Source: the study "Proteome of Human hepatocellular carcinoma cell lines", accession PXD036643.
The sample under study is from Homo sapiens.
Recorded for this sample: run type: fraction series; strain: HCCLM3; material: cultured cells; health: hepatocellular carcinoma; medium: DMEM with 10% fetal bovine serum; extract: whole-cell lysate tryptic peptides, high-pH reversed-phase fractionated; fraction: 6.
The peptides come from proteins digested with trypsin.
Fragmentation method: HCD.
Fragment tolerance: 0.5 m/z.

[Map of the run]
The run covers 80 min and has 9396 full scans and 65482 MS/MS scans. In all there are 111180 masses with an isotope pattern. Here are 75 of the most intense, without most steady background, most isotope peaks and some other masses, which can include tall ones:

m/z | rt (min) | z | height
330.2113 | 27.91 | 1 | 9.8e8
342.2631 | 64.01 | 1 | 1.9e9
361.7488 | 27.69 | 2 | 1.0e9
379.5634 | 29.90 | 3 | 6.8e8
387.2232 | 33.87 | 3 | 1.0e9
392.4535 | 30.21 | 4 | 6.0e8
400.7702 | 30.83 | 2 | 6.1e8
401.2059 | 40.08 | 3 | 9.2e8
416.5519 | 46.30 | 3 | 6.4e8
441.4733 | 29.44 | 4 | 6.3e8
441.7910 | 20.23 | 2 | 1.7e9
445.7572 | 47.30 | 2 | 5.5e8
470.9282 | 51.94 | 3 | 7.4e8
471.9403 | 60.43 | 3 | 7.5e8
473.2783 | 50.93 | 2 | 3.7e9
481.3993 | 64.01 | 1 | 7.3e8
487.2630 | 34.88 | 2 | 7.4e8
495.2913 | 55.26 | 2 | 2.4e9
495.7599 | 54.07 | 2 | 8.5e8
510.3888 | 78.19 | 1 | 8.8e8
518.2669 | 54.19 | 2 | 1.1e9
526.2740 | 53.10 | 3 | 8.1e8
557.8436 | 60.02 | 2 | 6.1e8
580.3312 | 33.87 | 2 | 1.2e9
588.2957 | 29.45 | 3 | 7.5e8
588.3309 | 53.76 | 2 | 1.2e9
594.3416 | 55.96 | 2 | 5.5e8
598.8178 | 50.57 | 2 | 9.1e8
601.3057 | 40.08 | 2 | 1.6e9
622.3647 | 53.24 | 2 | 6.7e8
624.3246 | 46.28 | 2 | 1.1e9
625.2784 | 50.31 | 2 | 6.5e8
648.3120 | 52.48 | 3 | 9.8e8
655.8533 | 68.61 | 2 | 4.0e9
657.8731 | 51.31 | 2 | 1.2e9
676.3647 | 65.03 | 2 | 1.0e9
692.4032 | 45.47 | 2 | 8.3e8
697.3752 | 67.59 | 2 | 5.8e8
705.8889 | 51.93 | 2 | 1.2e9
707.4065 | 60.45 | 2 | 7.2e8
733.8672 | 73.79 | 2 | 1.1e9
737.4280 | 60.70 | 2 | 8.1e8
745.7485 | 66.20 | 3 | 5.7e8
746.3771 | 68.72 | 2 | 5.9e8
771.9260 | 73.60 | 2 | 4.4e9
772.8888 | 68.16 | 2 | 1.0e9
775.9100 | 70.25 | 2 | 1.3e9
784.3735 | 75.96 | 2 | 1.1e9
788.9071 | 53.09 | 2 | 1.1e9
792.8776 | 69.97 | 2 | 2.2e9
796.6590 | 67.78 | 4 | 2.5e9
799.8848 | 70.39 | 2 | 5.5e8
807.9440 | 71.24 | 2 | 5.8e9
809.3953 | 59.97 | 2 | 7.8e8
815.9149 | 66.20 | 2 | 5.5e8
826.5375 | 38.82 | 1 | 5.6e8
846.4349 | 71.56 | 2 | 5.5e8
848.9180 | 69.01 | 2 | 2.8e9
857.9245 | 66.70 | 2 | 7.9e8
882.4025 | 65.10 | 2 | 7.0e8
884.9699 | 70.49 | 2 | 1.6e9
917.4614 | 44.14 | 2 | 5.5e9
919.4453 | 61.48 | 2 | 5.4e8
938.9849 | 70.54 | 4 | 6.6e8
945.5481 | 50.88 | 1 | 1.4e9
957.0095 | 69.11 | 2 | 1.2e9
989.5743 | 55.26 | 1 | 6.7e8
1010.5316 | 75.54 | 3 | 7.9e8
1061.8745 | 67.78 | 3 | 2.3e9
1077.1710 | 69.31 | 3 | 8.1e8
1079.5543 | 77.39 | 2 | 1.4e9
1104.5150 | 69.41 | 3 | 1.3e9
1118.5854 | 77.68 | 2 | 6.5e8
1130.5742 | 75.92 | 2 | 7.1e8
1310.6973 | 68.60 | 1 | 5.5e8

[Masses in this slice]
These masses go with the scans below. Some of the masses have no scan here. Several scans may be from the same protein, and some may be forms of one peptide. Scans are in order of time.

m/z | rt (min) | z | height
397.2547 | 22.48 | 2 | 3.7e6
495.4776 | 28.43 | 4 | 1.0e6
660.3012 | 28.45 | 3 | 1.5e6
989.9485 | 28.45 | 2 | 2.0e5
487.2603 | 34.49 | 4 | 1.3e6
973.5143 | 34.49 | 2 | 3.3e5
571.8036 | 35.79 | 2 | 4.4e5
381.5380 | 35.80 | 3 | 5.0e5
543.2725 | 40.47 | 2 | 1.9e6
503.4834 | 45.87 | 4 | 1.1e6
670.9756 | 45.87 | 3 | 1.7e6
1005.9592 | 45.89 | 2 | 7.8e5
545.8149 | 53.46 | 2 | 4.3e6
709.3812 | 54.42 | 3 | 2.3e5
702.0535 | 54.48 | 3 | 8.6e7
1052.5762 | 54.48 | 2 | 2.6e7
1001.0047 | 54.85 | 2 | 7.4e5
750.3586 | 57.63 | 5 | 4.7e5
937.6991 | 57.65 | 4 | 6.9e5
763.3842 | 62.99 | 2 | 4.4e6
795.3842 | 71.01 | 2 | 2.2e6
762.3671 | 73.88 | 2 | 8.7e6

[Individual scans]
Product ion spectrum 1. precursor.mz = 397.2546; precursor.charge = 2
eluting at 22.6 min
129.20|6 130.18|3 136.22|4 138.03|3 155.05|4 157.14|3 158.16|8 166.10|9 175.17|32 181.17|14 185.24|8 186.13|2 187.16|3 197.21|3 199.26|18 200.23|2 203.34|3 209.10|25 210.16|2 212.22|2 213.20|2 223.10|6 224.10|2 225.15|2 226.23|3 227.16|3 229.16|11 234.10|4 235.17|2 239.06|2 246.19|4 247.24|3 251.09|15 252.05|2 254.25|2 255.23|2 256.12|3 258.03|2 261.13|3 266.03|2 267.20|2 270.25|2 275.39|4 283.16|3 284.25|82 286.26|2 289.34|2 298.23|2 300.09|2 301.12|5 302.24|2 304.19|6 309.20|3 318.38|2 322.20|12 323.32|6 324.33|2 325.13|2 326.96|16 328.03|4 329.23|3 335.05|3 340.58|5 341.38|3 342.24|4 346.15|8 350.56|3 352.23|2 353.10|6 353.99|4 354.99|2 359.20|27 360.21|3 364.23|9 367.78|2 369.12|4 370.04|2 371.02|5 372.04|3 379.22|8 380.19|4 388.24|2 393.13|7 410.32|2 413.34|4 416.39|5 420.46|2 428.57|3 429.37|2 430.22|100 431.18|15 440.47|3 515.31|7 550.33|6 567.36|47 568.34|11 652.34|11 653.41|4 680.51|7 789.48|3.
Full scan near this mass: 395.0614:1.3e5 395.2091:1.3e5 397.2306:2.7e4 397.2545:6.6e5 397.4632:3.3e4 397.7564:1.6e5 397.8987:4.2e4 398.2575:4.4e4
What each peak is:
ion	m/z
y(1) +R	175.17
y(2) +A	246.19
y(3) +L	359.20
y(4) +A	430.22
y(5) +H	567.36
y(5) 2+	284.25
y(6) +L	680.51
b(3) +LLH	364.23
y(1)-H2O	157.14
y(2)-NH3	229.16
y(3)-NH3	342.24
y(5)-NH3	550.33
b(2)-H2O	209.10
b(3)-H2O	346.15
a(2)	199.26
y(3) isotope	360.21
y(4) isotope	431.18
y(5) isotope	568.34
Leading candidate: LLHALAR [uncertain, 45%] / LLHAIAR [uncertain, 45%]

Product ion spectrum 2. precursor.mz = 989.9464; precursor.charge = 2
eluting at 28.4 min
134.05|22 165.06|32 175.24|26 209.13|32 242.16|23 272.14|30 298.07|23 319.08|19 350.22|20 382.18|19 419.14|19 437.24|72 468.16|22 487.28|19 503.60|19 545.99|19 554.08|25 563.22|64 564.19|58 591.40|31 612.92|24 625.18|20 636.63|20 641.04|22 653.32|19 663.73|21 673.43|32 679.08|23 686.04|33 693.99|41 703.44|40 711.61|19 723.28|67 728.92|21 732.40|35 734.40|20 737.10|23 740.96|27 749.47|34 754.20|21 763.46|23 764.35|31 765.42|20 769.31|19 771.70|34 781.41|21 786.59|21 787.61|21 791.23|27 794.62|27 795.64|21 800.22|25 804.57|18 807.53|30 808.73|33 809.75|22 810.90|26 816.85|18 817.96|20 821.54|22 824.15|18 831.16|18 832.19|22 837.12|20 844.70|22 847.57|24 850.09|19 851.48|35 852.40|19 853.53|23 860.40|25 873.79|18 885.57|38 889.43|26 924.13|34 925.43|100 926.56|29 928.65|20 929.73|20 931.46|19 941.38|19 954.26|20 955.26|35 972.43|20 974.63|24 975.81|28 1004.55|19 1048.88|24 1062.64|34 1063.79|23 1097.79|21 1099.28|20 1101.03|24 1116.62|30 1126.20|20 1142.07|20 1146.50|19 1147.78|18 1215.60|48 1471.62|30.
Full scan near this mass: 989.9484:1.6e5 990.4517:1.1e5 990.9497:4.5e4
What each peak is:
ion	m/z
y(1) +R	175.24
y(4) +PMC[Carbamidomethyl]	563.22
y(5) +C[Carbamidomethyl]	723.28
y(6) +H	860.40
y(9) +VQQ	1215.60
y(11) +QQ	1471.62
b(3) +WLH	437.24
b(6) +AQQ	764.35
b(3)-H2O	419.14
a(2)	272.14
b(6) isotope	765.42
Leading candidate: WLHAQQVQQHC[Carbamidomethyl]PMC[Carbamidomethyl]R [secure, 99%]

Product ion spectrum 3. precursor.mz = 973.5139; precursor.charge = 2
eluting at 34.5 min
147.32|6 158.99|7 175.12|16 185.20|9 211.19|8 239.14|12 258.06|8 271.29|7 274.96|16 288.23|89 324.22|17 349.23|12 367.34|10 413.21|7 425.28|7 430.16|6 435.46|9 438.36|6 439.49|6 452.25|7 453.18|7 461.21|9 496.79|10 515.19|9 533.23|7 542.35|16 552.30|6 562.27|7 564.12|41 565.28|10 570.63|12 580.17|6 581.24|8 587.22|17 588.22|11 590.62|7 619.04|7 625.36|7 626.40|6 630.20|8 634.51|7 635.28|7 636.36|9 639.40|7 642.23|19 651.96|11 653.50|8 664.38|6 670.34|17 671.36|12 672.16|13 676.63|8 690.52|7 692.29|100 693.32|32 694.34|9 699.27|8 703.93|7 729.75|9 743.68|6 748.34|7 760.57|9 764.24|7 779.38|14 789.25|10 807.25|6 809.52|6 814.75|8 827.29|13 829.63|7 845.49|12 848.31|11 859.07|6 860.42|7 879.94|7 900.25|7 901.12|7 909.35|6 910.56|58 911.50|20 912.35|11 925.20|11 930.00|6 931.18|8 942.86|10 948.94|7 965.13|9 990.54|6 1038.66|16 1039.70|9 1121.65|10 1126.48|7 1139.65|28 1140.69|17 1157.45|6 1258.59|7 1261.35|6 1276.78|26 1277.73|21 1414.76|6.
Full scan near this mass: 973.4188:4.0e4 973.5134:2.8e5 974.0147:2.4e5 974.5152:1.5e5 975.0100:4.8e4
What each peak is:
ion	m/z
y(1) +R	175.12
y(2) +L	288.23
y(5) +PSD	587.22
y(8) +PLL	910.56
y(9) +K	1038.66
y(10) +T	1139.65
y(10) 2+	570.63
y(11) +H	1276.78
y(16) 2+	930.00
b(5)	533.23
b(6) +H	670.34
b(7) +H	807.25
y(2)-NH3	271.29
y(10)-H2O	1121.65
b(5)-H2O	515.19
a(6)	642.23
a(7)	779.38
imm(W)	158.99
y(8) isotope	911.50
y(9) isotope	1039.70
y(10) isotope	1140.69
y(11) isotope	1277.73
Leading candidate: STGTWHHTKPLLPSDLR [secure, 99%]

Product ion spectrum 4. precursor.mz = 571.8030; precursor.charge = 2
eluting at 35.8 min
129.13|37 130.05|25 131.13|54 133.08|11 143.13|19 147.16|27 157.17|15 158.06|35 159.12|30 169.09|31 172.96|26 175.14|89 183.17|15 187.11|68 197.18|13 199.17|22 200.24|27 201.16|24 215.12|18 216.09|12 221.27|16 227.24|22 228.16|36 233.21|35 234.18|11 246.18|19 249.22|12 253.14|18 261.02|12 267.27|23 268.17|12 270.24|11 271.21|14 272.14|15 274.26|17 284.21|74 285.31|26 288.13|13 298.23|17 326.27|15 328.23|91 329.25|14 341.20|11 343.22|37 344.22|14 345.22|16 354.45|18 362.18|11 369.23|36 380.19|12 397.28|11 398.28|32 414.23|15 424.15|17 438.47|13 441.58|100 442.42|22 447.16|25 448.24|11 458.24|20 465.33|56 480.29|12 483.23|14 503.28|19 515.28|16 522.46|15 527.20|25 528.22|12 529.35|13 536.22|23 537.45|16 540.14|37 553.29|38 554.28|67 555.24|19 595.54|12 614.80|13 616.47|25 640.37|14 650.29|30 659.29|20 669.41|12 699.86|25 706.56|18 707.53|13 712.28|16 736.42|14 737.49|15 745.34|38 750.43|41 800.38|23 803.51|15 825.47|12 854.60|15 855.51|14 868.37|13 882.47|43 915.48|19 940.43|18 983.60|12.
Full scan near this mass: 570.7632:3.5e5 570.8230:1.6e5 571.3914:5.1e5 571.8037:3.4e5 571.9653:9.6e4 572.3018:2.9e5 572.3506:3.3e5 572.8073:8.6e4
What each peak is:
ion	m/z
y(1) +K	147.16
y(2) +V	246.18
y(3) +P	343.22
y(4) +C[Carbamidomethyl]	503.28
y(5) +L	616.47
y(6) +E	745.34
y(7) +H	882.47
b(3) +LFH	398.28
b(4) +E	527.20
b(5) +L	640.37
b(6) +C[Carbamidomethyl]	800.38
y(1)-H2O	129.13
y(2)-H2O	228.16
y(3)-NH3	326.27
b(3)-H2O	380.19
a(2)	233.21
b(4) isotope	528.22
Leading candidate: LFHELC[Carbamidomethyl]PVK [secure, 99%]

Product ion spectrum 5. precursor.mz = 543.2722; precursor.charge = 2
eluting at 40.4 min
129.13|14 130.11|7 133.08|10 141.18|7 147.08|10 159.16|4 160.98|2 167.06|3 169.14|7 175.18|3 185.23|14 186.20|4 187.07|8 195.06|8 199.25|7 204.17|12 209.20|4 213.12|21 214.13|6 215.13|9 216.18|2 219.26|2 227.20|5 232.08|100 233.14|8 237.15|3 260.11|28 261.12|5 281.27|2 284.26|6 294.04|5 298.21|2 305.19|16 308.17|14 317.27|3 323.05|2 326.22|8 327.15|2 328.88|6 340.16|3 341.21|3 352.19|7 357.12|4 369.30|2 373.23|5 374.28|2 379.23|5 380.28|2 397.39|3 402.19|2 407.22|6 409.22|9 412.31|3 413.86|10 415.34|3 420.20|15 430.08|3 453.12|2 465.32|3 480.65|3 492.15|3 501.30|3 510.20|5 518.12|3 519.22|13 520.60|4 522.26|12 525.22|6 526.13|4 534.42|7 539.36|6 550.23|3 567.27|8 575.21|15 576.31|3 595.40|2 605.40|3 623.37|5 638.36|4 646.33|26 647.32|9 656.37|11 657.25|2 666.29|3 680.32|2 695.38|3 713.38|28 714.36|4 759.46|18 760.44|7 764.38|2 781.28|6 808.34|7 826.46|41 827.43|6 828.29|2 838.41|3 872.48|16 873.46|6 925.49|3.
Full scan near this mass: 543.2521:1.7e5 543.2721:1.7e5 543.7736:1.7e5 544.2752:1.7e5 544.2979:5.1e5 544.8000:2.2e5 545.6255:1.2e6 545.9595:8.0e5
What each peak is:
ion	m/z
y(1) +K	147.08
y(2) +G	204.17
y(3) +T	305.19
y(4) +D	420.20
y(5) +V	519.22
y(6) +H	656.37
y(7) +G	713.38
y(8) +L	826.46
y(8) 2+	413.86
y(9) +V	925.49
b(2) +C[Carbamidomethyl]V	260.11
b(3) +L	373.23
b(5) +GH	567.27
b(6) +V	666.29
b(7) +D	781.28
y(1)-H2O	129.13
y(2)-NH3	187.07
y(5)-H2O	501.30
y(7)-H2O	695.38
b(4)-H2O	412.31
a(1)	133.08
a(2)	232.08
y(6) isotope	657.25
y(7) isotope	714.36
y(8) isotope	827.43
Leading candidate: C[Carbamidomethyl]VLGHVDTGK [secure, 99%]

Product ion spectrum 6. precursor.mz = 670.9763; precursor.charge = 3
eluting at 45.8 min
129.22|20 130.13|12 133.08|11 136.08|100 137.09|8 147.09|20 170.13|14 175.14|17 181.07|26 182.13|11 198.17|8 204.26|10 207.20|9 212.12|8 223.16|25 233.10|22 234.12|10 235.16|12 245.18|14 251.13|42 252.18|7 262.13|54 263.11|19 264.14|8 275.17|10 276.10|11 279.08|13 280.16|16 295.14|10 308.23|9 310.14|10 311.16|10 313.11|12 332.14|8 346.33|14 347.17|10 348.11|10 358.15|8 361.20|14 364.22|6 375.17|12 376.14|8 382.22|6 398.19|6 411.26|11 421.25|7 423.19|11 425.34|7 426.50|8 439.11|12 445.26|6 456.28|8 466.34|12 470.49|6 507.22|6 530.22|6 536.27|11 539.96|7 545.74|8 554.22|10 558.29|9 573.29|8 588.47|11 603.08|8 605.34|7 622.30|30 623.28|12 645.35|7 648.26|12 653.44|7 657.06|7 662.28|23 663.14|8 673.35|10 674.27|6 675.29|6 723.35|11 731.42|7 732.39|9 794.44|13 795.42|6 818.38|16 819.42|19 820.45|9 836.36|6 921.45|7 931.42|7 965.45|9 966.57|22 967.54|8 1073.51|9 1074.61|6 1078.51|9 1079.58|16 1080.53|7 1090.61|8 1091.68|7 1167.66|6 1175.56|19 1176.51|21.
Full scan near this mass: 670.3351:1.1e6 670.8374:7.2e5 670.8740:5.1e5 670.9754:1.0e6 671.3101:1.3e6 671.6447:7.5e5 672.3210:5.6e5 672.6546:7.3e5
What each peak is:
ion	m/z
y(1) +K	147.09
y(2) +Y	310.14
y(3) +T	411.26
y(5) +PN	622.30
y(6) +T	723.35
y(7) +A	794.44
y(8) +H	931.42
y(8) 2+	466.34
y(9) +F	1078.51
y(9) 2+	539.96
y(10) +P	1175.56
y(10) 2+	588.47
y(11) 2+ +H	657.06
b(2) +YD	279.08
b(3) +C[Carbamidomethyl]	439.11
b(6) +FLH	836.36
y(4)-H2O	507.22
y(5)-NH3	605.34
a(2)	251.13
imm(Y)	136.08
y(5) isotope	623.28
y(7) isotope	795.42
Leading candidate: YDC[Carbamidomethyl]FLHPFHATPNTYK [secure, 99%]

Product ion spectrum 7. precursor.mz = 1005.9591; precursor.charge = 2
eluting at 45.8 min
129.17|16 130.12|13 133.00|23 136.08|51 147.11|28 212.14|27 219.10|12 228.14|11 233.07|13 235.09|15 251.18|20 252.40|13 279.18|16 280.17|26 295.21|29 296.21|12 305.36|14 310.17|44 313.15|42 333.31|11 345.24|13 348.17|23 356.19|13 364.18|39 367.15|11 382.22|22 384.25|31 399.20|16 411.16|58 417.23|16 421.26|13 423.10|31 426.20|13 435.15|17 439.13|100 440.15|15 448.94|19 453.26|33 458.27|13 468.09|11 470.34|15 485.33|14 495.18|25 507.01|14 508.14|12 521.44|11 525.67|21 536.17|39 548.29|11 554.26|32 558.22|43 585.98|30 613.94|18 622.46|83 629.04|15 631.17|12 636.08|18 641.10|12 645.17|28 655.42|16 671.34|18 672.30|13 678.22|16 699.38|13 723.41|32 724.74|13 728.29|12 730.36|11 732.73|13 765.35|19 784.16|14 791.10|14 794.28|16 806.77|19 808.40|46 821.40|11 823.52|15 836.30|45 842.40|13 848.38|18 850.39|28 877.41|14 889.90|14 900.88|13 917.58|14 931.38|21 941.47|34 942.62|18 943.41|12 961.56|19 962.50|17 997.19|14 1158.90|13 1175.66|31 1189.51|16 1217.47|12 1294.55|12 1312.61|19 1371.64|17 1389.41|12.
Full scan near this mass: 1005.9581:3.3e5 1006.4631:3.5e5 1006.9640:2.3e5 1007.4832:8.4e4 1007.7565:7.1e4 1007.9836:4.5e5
The same neutral mass as scan 6, at another charge and at about the same time. Shared peaks include scan 6's b(6), y(1), y(2), y(5), y(6), y(7), y(8) and y(10).
What each peak is:
ion	m/z
y(1) +K	147.11
y(2) +Y	310.17
y(5) +PNT	622.46
y(6) +T	723.41
y(7) +A	794.28
y(8) +H	931.38
y(10) +PF	1175.66
y(11) +H	1312.61
b(2) +YD	279.18
b(3) +C[Carbamidomethyl]	439.13
b(5) +FL	699.38
b(6) +H	836.30
b(9) +PFH	1217.47
b(11)-H2O	1371.64
a(2)	251.18
a(4)	558.22
a(5)	671.34
a(3) or y(3)	411.16
prec-H2O 2+	997.19
b(3) isotope	440.15
Leading candidate: YDC[Carbamidomethyl]FLHPFHATPNTYK [secure, 99%]

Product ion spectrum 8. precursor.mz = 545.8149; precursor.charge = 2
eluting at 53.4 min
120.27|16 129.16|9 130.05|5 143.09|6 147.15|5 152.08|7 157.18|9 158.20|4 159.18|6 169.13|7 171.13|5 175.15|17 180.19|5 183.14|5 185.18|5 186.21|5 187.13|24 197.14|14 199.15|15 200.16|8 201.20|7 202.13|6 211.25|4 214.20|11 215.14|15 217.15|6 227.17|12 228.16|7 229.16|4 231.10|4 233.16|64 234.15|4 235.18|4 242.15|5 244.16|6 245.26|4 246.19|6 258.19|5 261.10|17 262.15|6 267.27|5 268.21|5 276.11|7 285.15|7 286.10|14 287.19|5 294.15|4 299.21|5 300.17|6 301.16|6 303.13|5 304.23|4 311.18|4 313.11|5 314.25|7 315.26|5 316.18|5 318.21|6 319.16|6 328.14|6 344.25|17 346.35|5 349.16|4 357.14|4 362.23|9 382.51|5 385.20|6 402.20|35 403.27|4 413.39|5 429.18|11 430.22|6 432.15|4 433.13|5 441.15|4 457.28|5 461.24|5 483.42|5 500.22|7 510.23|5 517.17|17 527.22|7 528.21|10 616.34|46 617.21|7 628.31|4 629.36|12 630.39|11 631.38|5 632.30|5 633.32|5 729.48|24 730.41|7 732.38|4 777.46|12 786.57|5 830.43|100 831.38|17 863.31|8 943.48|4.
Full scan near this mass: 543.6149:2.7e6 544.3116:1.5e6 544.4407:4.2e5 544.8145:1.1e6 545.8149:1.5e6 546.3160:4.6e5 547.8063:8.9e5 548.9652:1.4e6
What each peak is:
ion	m/z
y(1) +R	175.15
y(2) +Q	303.13
y(3) +V	402.20
y(4) +D	517.17
y(5) +V	616.34
y(6) +I	729.48
y(7) +T	830.43
y(8) +I	943.48
b(2) +FI	261.10
b(3) +T	362.23
y(2)-H2O	285.15
y(2)-NH3	286.10
y(3)-NH3	385.20
y(4)-NH3	500.22
b(3)-H2O	344.25
b(4)-H2O	457.28
a(2)	233.16
y(3) isotope	403.27
y(5) isotope	617.21
y(6) isotope	730.41
y(7) isotope	831.38
Leading candidate: FITIVDVQR [secure, 99%]

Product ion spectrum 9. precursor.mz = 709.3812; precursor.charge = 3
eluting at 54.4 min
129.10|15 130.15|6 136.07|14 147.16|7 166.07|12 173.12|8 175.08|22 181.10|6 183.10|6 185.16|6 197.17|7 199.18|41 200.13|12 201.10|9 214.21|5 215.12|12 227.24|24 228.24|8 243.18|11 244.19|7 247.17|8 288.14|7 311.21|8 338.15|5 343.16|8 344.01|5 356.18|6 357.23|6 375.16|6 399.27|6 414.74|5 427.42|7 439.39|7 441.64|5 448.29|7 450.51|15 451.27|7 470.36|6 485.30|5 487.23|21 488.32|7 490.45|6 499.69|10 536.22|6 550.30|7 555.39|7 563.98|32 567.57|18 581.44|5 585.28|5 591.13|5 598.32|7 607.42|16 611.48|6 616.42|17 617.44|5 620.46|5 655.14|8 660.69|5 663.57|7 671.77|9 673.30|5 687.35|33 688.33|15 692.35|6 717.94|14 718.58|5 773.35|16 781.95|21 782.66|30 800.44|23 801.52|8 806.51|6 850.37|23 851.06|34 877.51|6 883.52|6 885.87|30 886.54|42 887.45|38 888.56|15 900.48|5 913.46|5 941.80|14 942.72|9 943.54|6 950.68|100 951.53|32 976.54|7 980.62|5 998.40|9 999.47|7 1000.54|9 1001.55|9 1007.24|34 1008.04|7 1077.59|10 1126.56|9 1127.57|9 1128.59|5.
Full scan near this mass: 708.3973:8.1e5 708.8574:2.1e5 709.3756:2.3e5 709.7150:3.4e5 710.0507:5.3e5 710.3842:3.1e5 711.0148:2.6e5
What each peak is: nothing assigned
Leading candidate: no reliable match

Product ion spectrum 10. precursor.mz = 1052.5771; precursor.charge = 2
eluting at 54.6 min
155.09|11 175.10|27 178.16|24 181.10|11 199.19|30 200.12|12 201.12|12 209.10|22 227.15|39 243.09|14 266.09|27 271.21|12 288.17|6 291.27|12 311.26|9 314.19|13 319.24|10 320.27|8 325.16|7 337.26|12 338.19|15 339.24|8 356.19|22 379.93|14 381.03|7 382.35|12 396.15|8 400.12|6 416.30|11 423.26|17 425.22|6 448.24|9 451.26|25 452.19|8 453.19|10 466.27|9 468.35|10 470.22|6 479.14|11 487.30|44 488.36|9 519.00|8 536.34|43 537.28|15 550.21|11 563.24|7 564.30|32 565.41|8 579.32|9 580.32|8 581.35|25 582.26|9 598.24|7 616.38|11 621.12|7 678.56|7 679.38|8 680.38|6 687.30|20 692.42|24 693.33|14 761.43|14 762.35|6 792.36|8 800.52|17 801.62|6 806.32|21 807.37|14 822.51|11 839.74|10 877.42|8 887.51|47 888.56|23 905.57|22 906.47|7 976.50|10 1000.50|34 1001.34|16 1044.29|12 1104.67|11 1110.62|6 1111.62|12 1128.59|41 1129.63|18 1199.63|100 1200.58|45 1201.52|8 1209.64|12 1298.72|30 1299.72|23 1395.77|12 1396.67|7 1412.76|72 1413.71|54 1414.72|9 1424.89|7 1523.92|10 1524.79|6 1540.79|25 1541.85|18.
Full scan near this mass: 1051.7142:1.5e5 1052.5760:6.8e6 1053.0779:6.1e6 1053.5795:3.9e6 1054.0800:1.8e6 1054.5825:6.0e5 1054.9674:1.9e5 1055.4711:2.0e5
What each peak is:
ion	m/z
y(1) +R	175.10
y(2) +L	288.17
y(3) +Q	416.30
y(4) +A	487.30
y(5) +E	616.38
y(6) +A	687.30
y(7) +L	800.52
y(8) +S	887.51
y(9) +L	1000.50
y(10) +Q	1128.59
y(11) +A	1199.63
y(12) +V	1298.72
y(13) +N	1412.76
y(14) +Q	1540.79
b(2) +IL	227.15
b(3) +E	356.19
b(5) +AH	564.30
b(6) +Q	692.42
b(7) +N	806.32
b(8) +V	905.57
b(9) +A	976.50
b(10) +Q	1104.67
y(4)-NH3	470.22
y(5)-H2O	598.24
y(10)-H2O	1110.62
y(10)-NH3	1111.62
y(13)-NH3	1395.77
b(2)-H2O	209.10
b(3)-H2O	338.19
a(2)	199.19
a(5)	536.34
a(8)	877.42
y(4) isotope	488.36
b(5) isotope	565.41
b(6) isotope	693.33
y(7) isotope	801.62
b(7) isotope	807.37
y(8) isotope	888.56
b(8) isotope	906.47
y(9) isotope	1001.34
y(10) isotope	1129.63
y(11) isotope	1200.58
y(12) isotope	1299.72
y(13)-NH3 isotope	1396.67
y(13) isotope	1413.71
y(14) isotope	1541.85
Leading candidate: ILEAHQNVAQLSLAEAQLR [secure, 99%]

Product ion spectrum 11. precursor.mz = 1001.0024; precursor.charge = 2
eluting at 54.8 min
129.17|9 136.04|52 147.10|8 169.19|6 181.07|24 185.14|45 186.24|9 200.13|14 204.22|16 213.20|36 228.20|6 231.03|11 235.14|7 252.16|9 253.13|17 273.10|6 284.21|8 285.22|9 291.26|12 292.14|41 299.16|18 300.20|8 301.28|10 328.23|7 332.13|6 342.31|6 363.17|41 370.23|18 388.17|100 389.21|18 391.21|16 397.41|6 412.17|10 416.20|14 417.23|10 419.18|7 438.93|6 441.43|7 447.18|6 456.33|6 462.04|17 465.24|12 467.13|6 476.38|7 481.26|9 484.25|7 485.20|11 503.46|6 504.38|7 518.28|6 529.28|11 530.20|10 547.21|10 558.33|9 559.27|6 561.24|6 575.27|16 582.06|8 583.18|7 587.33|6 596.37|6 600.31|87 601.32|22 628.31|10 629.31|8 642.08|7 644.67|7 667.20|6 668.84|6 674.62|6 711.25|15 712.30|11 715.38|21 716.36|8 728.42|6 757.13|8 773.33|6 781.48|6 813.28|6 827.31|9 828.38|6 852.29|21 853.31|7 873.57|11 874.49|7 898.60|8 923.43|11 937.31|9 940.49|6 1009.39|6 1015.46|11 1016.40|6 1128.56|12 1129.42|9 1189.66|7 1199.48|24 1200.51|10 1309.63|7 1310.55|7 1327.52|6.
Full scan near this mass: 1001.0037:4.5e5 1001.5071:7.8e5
What each peak is:
ion	m/z
y(1) +K	147.10
y(2) +G	204.22
y(3) +S	291.26
y(4) +P	388.17
y(6) +PD	600.31
y(7) +D	715.38
y(8) +H	852.29
y(9) +Y	1015.46
y(10) +L	1128.56
y(11) +A	1199.48
y(12) +Q	1327.52
b(2) +LV	213.20
b(4) +YQ	504.38
b(5) +A	575.27
b(8) +VQA	873.57
y(1)-H2O	129.17
y(3)-H2O	273.10
y(4)-H2O	370.23
y(5)-H2O	485.20
y(12)-H2O	1309.63
y(12)-NH3	1310.55
b(5)-NH3	558.33
a(2)	185.14
a(4)	476.38
a(5)	547.21
imm(Y)	136.04
y(4) isotope	389.21
y(6) isotope	601.32
y(7) isotope	716.36
y(8) isotope	853.31
b(8) isotope	874.49
y(9) isotope	1016.40
y(10) isotope	1129.42
y(11) isotope	1200.51
Leading candidate: LVYQAVQALYHDPDPSGK [secure, 99%]

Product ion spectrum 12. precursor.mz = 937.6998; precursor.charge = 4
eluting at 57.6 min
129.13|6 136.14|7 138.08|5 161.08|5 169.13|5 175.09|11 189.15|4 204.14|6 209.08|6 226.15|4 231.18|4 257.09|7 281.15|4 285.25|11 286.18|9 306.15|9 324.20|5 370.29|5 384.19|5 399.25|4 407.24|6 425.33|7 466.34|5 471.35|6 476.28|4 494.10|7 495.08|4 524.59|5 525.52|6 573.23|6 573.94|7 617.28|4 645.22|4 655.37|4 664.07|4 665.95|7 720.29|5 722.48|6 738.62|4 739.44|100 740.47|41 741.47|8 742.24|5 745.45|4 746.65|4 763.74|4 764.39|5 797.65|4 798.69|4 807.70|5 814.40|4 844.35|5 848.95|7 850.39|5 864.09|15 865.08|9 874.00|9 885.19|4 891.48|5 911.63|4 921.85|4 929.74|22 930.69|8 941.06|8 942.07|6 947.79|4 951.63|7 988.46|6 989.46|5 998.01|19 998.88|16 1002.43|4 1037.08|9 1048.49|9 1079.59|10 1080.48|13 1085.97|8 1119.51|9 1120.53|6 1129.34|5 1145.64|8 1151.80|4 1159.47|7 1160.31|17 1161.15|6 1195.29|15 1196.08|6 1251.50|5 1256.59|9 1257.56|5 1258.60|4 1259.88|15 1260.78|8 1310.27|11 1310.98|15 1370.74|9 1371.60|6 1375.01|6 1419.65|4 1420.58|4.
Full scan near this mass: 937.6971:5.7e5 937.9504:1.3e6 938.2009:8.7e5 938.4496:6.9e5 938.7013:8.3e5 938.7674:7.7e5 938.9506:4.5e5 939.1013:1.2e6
What each peak is:
ion	m/z
y(1) +R	175.09
y(6)	739.44
y(8) +PD	951.63
y(9) +P	1048.49
y(10) +P	1145.64
y(12) +PQ	1370.74
y(15) 2+ +LSR	864.09
y(16) 2+ +M	929.74
y(17) 2+ +H	998.01
y(18) 2+ +Y	1079.59
y(20) 2+ +AC[Carbamidomethyl]	1195.29
y(21) 2+ +E	1259.88
y(22) 2+ +T	1310.27
y(22) 3+	874.00
b(2) +GM	189.15
b(5) +PAH	494.10
y(3)-NH3	399.25
y(11)-NH3	1256.59
a(2)	161.08
imm(Y)	136.14
y(6) isotope	740.47
y(11)-NH3 isotope	1257.56
y(12) isotope	1371.60
Leading candidate: GMPAHFSDSAQTEAC[Carbamidomethyl]YHMLSRPQPPPDPLLLQR [secure, 99%]

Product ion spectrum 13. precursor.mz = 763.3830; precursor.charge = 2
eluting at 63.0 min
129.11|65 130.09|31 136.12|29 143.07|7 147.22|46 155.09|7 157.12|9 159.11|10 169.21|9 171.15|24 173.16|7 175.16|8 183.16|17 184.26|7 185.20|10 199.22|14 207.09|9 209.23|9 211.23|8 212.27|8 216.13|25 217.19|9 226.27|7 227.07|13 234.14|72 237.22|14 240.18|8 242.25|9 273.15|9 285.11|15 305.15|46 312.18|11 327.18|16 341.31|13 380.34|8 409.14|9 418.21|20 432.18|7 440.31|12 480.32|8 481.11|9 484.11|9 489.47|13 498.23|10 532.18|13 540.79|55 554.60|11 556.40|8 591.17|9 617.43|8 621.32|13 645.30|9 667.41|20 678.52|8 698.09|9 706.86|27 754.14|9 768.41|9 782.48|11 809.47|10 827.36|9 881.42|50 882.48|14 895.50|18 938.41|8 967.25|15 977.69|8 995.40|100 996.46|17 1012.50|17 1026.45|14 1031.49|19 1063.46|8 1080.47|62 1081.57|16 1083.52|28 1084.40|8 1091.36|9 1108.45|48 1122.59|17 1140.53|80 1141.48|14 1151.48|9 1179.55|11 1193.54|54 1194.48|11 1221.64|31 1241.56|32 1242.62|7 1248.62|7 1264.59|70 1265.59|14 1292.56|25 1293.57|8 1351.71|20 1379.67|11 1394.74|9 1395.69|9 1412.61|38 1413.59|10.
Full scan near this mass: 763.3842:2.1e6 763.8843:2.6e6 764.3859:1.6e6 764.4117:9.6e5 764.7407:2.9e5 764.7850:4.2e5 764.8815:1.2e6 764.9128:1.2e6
What each peak is:
ion	m/z
y(1) +K	147.22
y(2) +S	234.14
y(3) +A	305.15
y(4) +L	418.21
y(6) +NI	645.30
y(7) +D[Cation:Na]	782.48
y(8) +L	895.50
y(9) +M	1026.45
y(10) +G	1083.52
y(11) +G	1140.53
y(12) +T	1241.56
y(12) 2+	621.32
y(13) 2+ +N	678.52
y(14) +G	1412.61
y(14) 2+	706.86
b(2) +IG	171.15
b(3) +N	285.11
b(9)	881.42
b(10) +N	995.40
b(11) +I	1108.45
b(12) +L	1221.64
b(13) +A	1292.56
b(14) +S	1379.67
y(1)-H2O	129.11
y(2)-H2O	216.13
b(11)-NH3	1091.36
a(2)	143.07
b(9) isotope	882.48
b(10) isotope	996.46
y(10) isotope	1084.40
y(11) isotope	1141.48
y(12) isotope	1242.62
b(13) isotope	1293.57
y(14) isotope	1413.59
Leading candidate: IGNTGGMLDNILASK with a sodium ion in place of a proton (+21.982 Da); the site is not settled [probable, 90%]

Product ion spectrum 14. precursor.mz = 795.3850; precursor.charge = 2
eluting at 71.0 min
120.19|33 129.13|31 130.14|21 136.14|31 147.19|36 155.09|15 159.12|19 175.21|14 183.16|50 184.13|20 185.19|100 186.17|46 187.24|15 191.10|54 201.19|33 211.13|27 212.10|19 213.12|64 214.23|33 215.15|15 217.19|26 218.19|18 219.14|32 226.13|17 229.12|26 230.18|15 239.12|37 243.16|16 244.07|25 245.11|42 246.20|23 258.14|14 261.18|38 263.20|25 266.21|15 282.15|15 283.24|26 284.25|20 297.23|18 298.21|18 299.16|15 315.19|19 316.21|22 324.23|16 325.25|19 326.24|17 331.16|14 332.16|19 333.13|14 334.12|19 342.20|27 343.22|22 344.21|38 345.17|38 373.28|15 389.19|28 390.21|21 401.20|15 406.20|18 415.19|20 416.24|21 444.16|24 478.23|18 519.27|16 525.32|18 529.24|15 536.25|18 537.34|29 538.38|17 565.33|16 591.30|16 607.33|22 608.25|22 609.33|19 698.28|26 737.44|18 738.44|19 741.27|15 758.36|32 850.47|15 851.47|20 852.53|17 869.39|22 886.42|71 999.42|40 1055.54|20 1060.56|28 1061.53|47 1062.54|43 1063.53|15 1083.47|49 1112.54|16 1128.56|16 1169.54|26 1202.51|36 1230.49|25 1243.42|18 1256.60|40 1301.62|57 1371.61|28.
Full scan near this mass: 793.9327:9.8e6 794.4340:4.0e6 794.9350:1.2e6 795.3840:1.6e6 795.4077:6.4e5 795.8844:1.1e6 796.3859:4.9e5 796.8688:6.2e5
What each peak is:
ion	m/z
y(1) +K	147.19
y(2) +N	261.18
y(7)	886.42
y(8) +I	999.42
y(9) +I	1112.54
y(10) +G	1169.54
y(11) +S	1256.60
y(12) +D	1371.61
b(2) +AF	219.14
b(3) +D	334.12
b(5) +SG	478.23
b(6) +I	591.30
b(10)	1083.47
b(11) +F	1230.49
y(1)-H2O	129.13
y(2)-H2O	243.16
y(3)-H2O	342.20
y(7)-NH3	869.39
b(2)-H2O	201.19
b(3)-H2O	316.21
a(2)	191.10
imm(F)	120.19
Leading candidate: AFDSGIIPMEFVNK with a sodium ion in place of a proton (+21.982 Da) (unlocalised) [probable, 90%]

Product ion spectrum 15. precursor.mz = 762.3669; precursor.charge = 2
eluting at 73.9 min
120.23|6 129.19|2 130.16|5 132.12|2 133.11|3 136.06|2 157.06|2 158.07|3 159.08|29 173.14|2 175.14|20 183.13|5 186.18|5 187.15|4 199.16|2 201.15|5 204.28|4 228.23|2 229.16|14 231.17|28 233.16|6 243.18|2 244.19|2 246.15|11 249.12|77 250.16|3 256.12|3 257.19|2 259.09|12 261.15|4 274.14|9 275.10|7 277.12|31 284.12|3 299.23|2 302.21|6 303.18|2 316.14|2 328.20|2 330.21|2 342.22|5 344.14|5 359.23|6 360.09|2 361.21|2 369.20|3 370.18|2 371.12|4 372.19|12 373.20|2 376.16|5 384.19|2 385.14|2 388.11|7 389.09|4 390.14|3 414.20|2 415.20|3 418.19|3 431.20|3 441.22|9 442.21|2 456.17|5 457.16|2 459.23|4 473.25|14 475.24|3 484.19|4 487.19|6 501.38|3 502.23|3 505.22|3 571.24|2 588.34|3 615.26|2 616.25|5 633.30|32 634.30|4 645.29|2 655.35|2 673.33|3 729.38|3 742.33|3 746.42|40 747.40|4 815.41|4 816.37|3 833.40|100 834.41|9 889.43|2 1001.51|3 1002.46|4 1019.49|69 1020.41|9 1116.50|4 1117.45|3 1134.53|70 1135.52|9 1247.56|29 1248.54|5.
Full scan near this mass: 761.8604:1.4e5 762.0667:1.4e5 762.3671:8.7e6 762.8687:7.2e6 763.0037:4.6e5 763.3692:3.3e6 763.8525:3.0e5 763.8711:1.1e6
What each peak is:
ion	m/z
y(1) +R	175.14
y(2) +A	246.15
y(3) +L	359.23
y(4) +N	473.25
y(5) +C[Carbamidomethyl]	633.30
y(6) +L	746.42
y(7) +S	833.40
y(8) +W	1019.49
y(9) +D	1134.53
y(10) +L	1247.56
b(2) +EF	277.12
b(4) +LD	505.22
y(1)-H2O	157.06
y(1)-NH3	158.07
y(2)-H2O	228.23
y(2)-NH3	229.16
y(3)-NH3	342.22
y(5)-NH3	616.25
y(6)-NH3	729.38
y(7)-H2O	815.41
y(8)-H2O	1001.51
y(8)-NH3	1002.46
y(9)-H2O	1116.50
b(2)-H2O	259.09
b(3)-H2O	372.19
b(4)-H2O	487.19
b(5)-H2O	673.33
a(2)	249.12
imm(W)	159.08
y(3) isotope	360.09
y(5) isotope	634.30
y(6) isotope	747.40
y(7) isotope	834.41
y(8) isotope	1020.41
y(9) isotope	1135.52
y(10) isotope	1248.54
Leading candidate: EFLDWSLC[Carbamidomethyl]NLAR [secure, 99%]

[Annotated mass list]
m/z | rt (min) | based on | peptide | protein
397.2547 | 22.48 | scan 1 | LLHALAR (I or L uncertain) | TNPO3 (or a close relative)
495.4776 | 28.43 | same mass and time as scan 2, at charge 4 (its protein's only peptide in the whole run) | WLHAQQVQQHC[Carbamidomethyl]PMC[Carbamidomethyl]R | ANAPC11 (rests on one peptide)
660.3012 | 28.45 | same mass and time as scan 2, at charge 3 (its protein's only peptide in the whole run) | WLHAQQVQQHC[Carbamidomethyl]PMC[Carbamidomethyl]R | ANAPC11 (rests on one peptide)
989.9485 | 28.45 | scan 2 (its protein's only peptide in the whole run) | WLHAQQVQQHC[Carbamidomethyl]PMC[Carbamidomethyl]R | ANAPC11 (rests on one peptide)
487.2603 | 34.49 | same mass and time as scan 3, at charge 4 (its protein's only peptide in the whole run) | STGTWHHTKPLLPSDLR | GAN (rests on one peptide)
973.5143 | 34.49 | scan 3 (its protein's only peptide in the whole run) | STGTWHHTKPLLPSDLR | GAN (rests on one peptide)
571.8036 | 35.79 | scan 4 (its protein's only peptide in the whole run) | LFHELC[Carbamidomethyl]PVK | DNAJC16 (rests on one peptide)
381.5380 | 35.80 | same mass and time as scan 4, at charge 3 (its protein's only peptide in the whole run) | LFHELC[Carbamidomethyl]PVK | DNAJC16 (rests on one peptide)
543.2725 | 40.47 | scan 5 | C[Carbamidomethyl]VLGHVDTGK | EIF5B
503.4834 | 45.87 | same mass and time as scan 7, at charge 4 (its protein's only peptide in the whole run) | YDC[Carbamidomethyl]FLHPFHATPNTYK | EZH2 (rests on one peptide)
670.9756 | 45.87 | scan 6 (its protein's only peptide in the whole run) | YDC[Carbamidomethyl]FLHPFHATPNTYK | EZH2 (rests on one peptide)
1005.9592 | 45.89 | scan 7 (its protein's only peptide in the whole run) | YDC[Carbamidomethyl]FLHPFHATPNTYK | EZH2 (rests on one peptide)
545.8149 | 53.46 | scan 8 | FITIVDVQR | GPD2
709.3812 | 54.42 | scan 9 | not assigned | -
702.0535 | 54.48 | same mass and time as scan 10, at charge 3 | ILEAHQNVAQLSLAEAQLR | FERMT3
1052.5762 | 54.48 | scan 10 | ILEAHQNVAQLSLAEAQLR | FERMT3
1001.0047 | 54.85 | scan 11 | LVYQAVQALYHDPDPSGK | TNPO3
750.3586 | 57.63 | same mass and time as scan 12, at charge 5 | GMPAHFSDSAQTEAC[Carbamidomethyl]YHMLSRPQPPPDPLLLQR | FERMT3
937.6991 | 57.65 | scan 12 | GMPAHFSDSAQTEAC[Carbamidomethyl]YHMLSRPQPPPDPLLLQR | FERMT3
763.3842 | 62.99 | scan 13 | IGNTGGMLDNILASK with a sodium ion in place of a proton (+21.982 Da) (unlocalised) | ACLY
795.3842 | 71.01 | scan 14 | AFDSGIIPMEFVNK plus a sodium ion in place of a proton (+21.982 Da), site not determined | ACLY
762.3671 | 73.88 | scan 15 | EFLDWSLC[Carbamidomethyl]NLAR | TBCD

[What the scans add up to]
- Scans 1 and 11: 2 peptides of Transportin-3 (TNPO3, Q9Y5L0). These scans cover residues 10-27 and 372-378 of its 923 residues. 1 of the peptides could also come from a close relative.
- Scans 10 and 12: 2 peptides of Fermitin family homolog 3 (FERMT3, Q86UX7). These scans cover residues 180-212 and 524-542 of its 667 residues.
- Scans 13 and 14: 2 peptides of ATP-citrate synthase (ACLY, P53396). These scans cover residues 636-650 and 949-962 of its 1101 residues.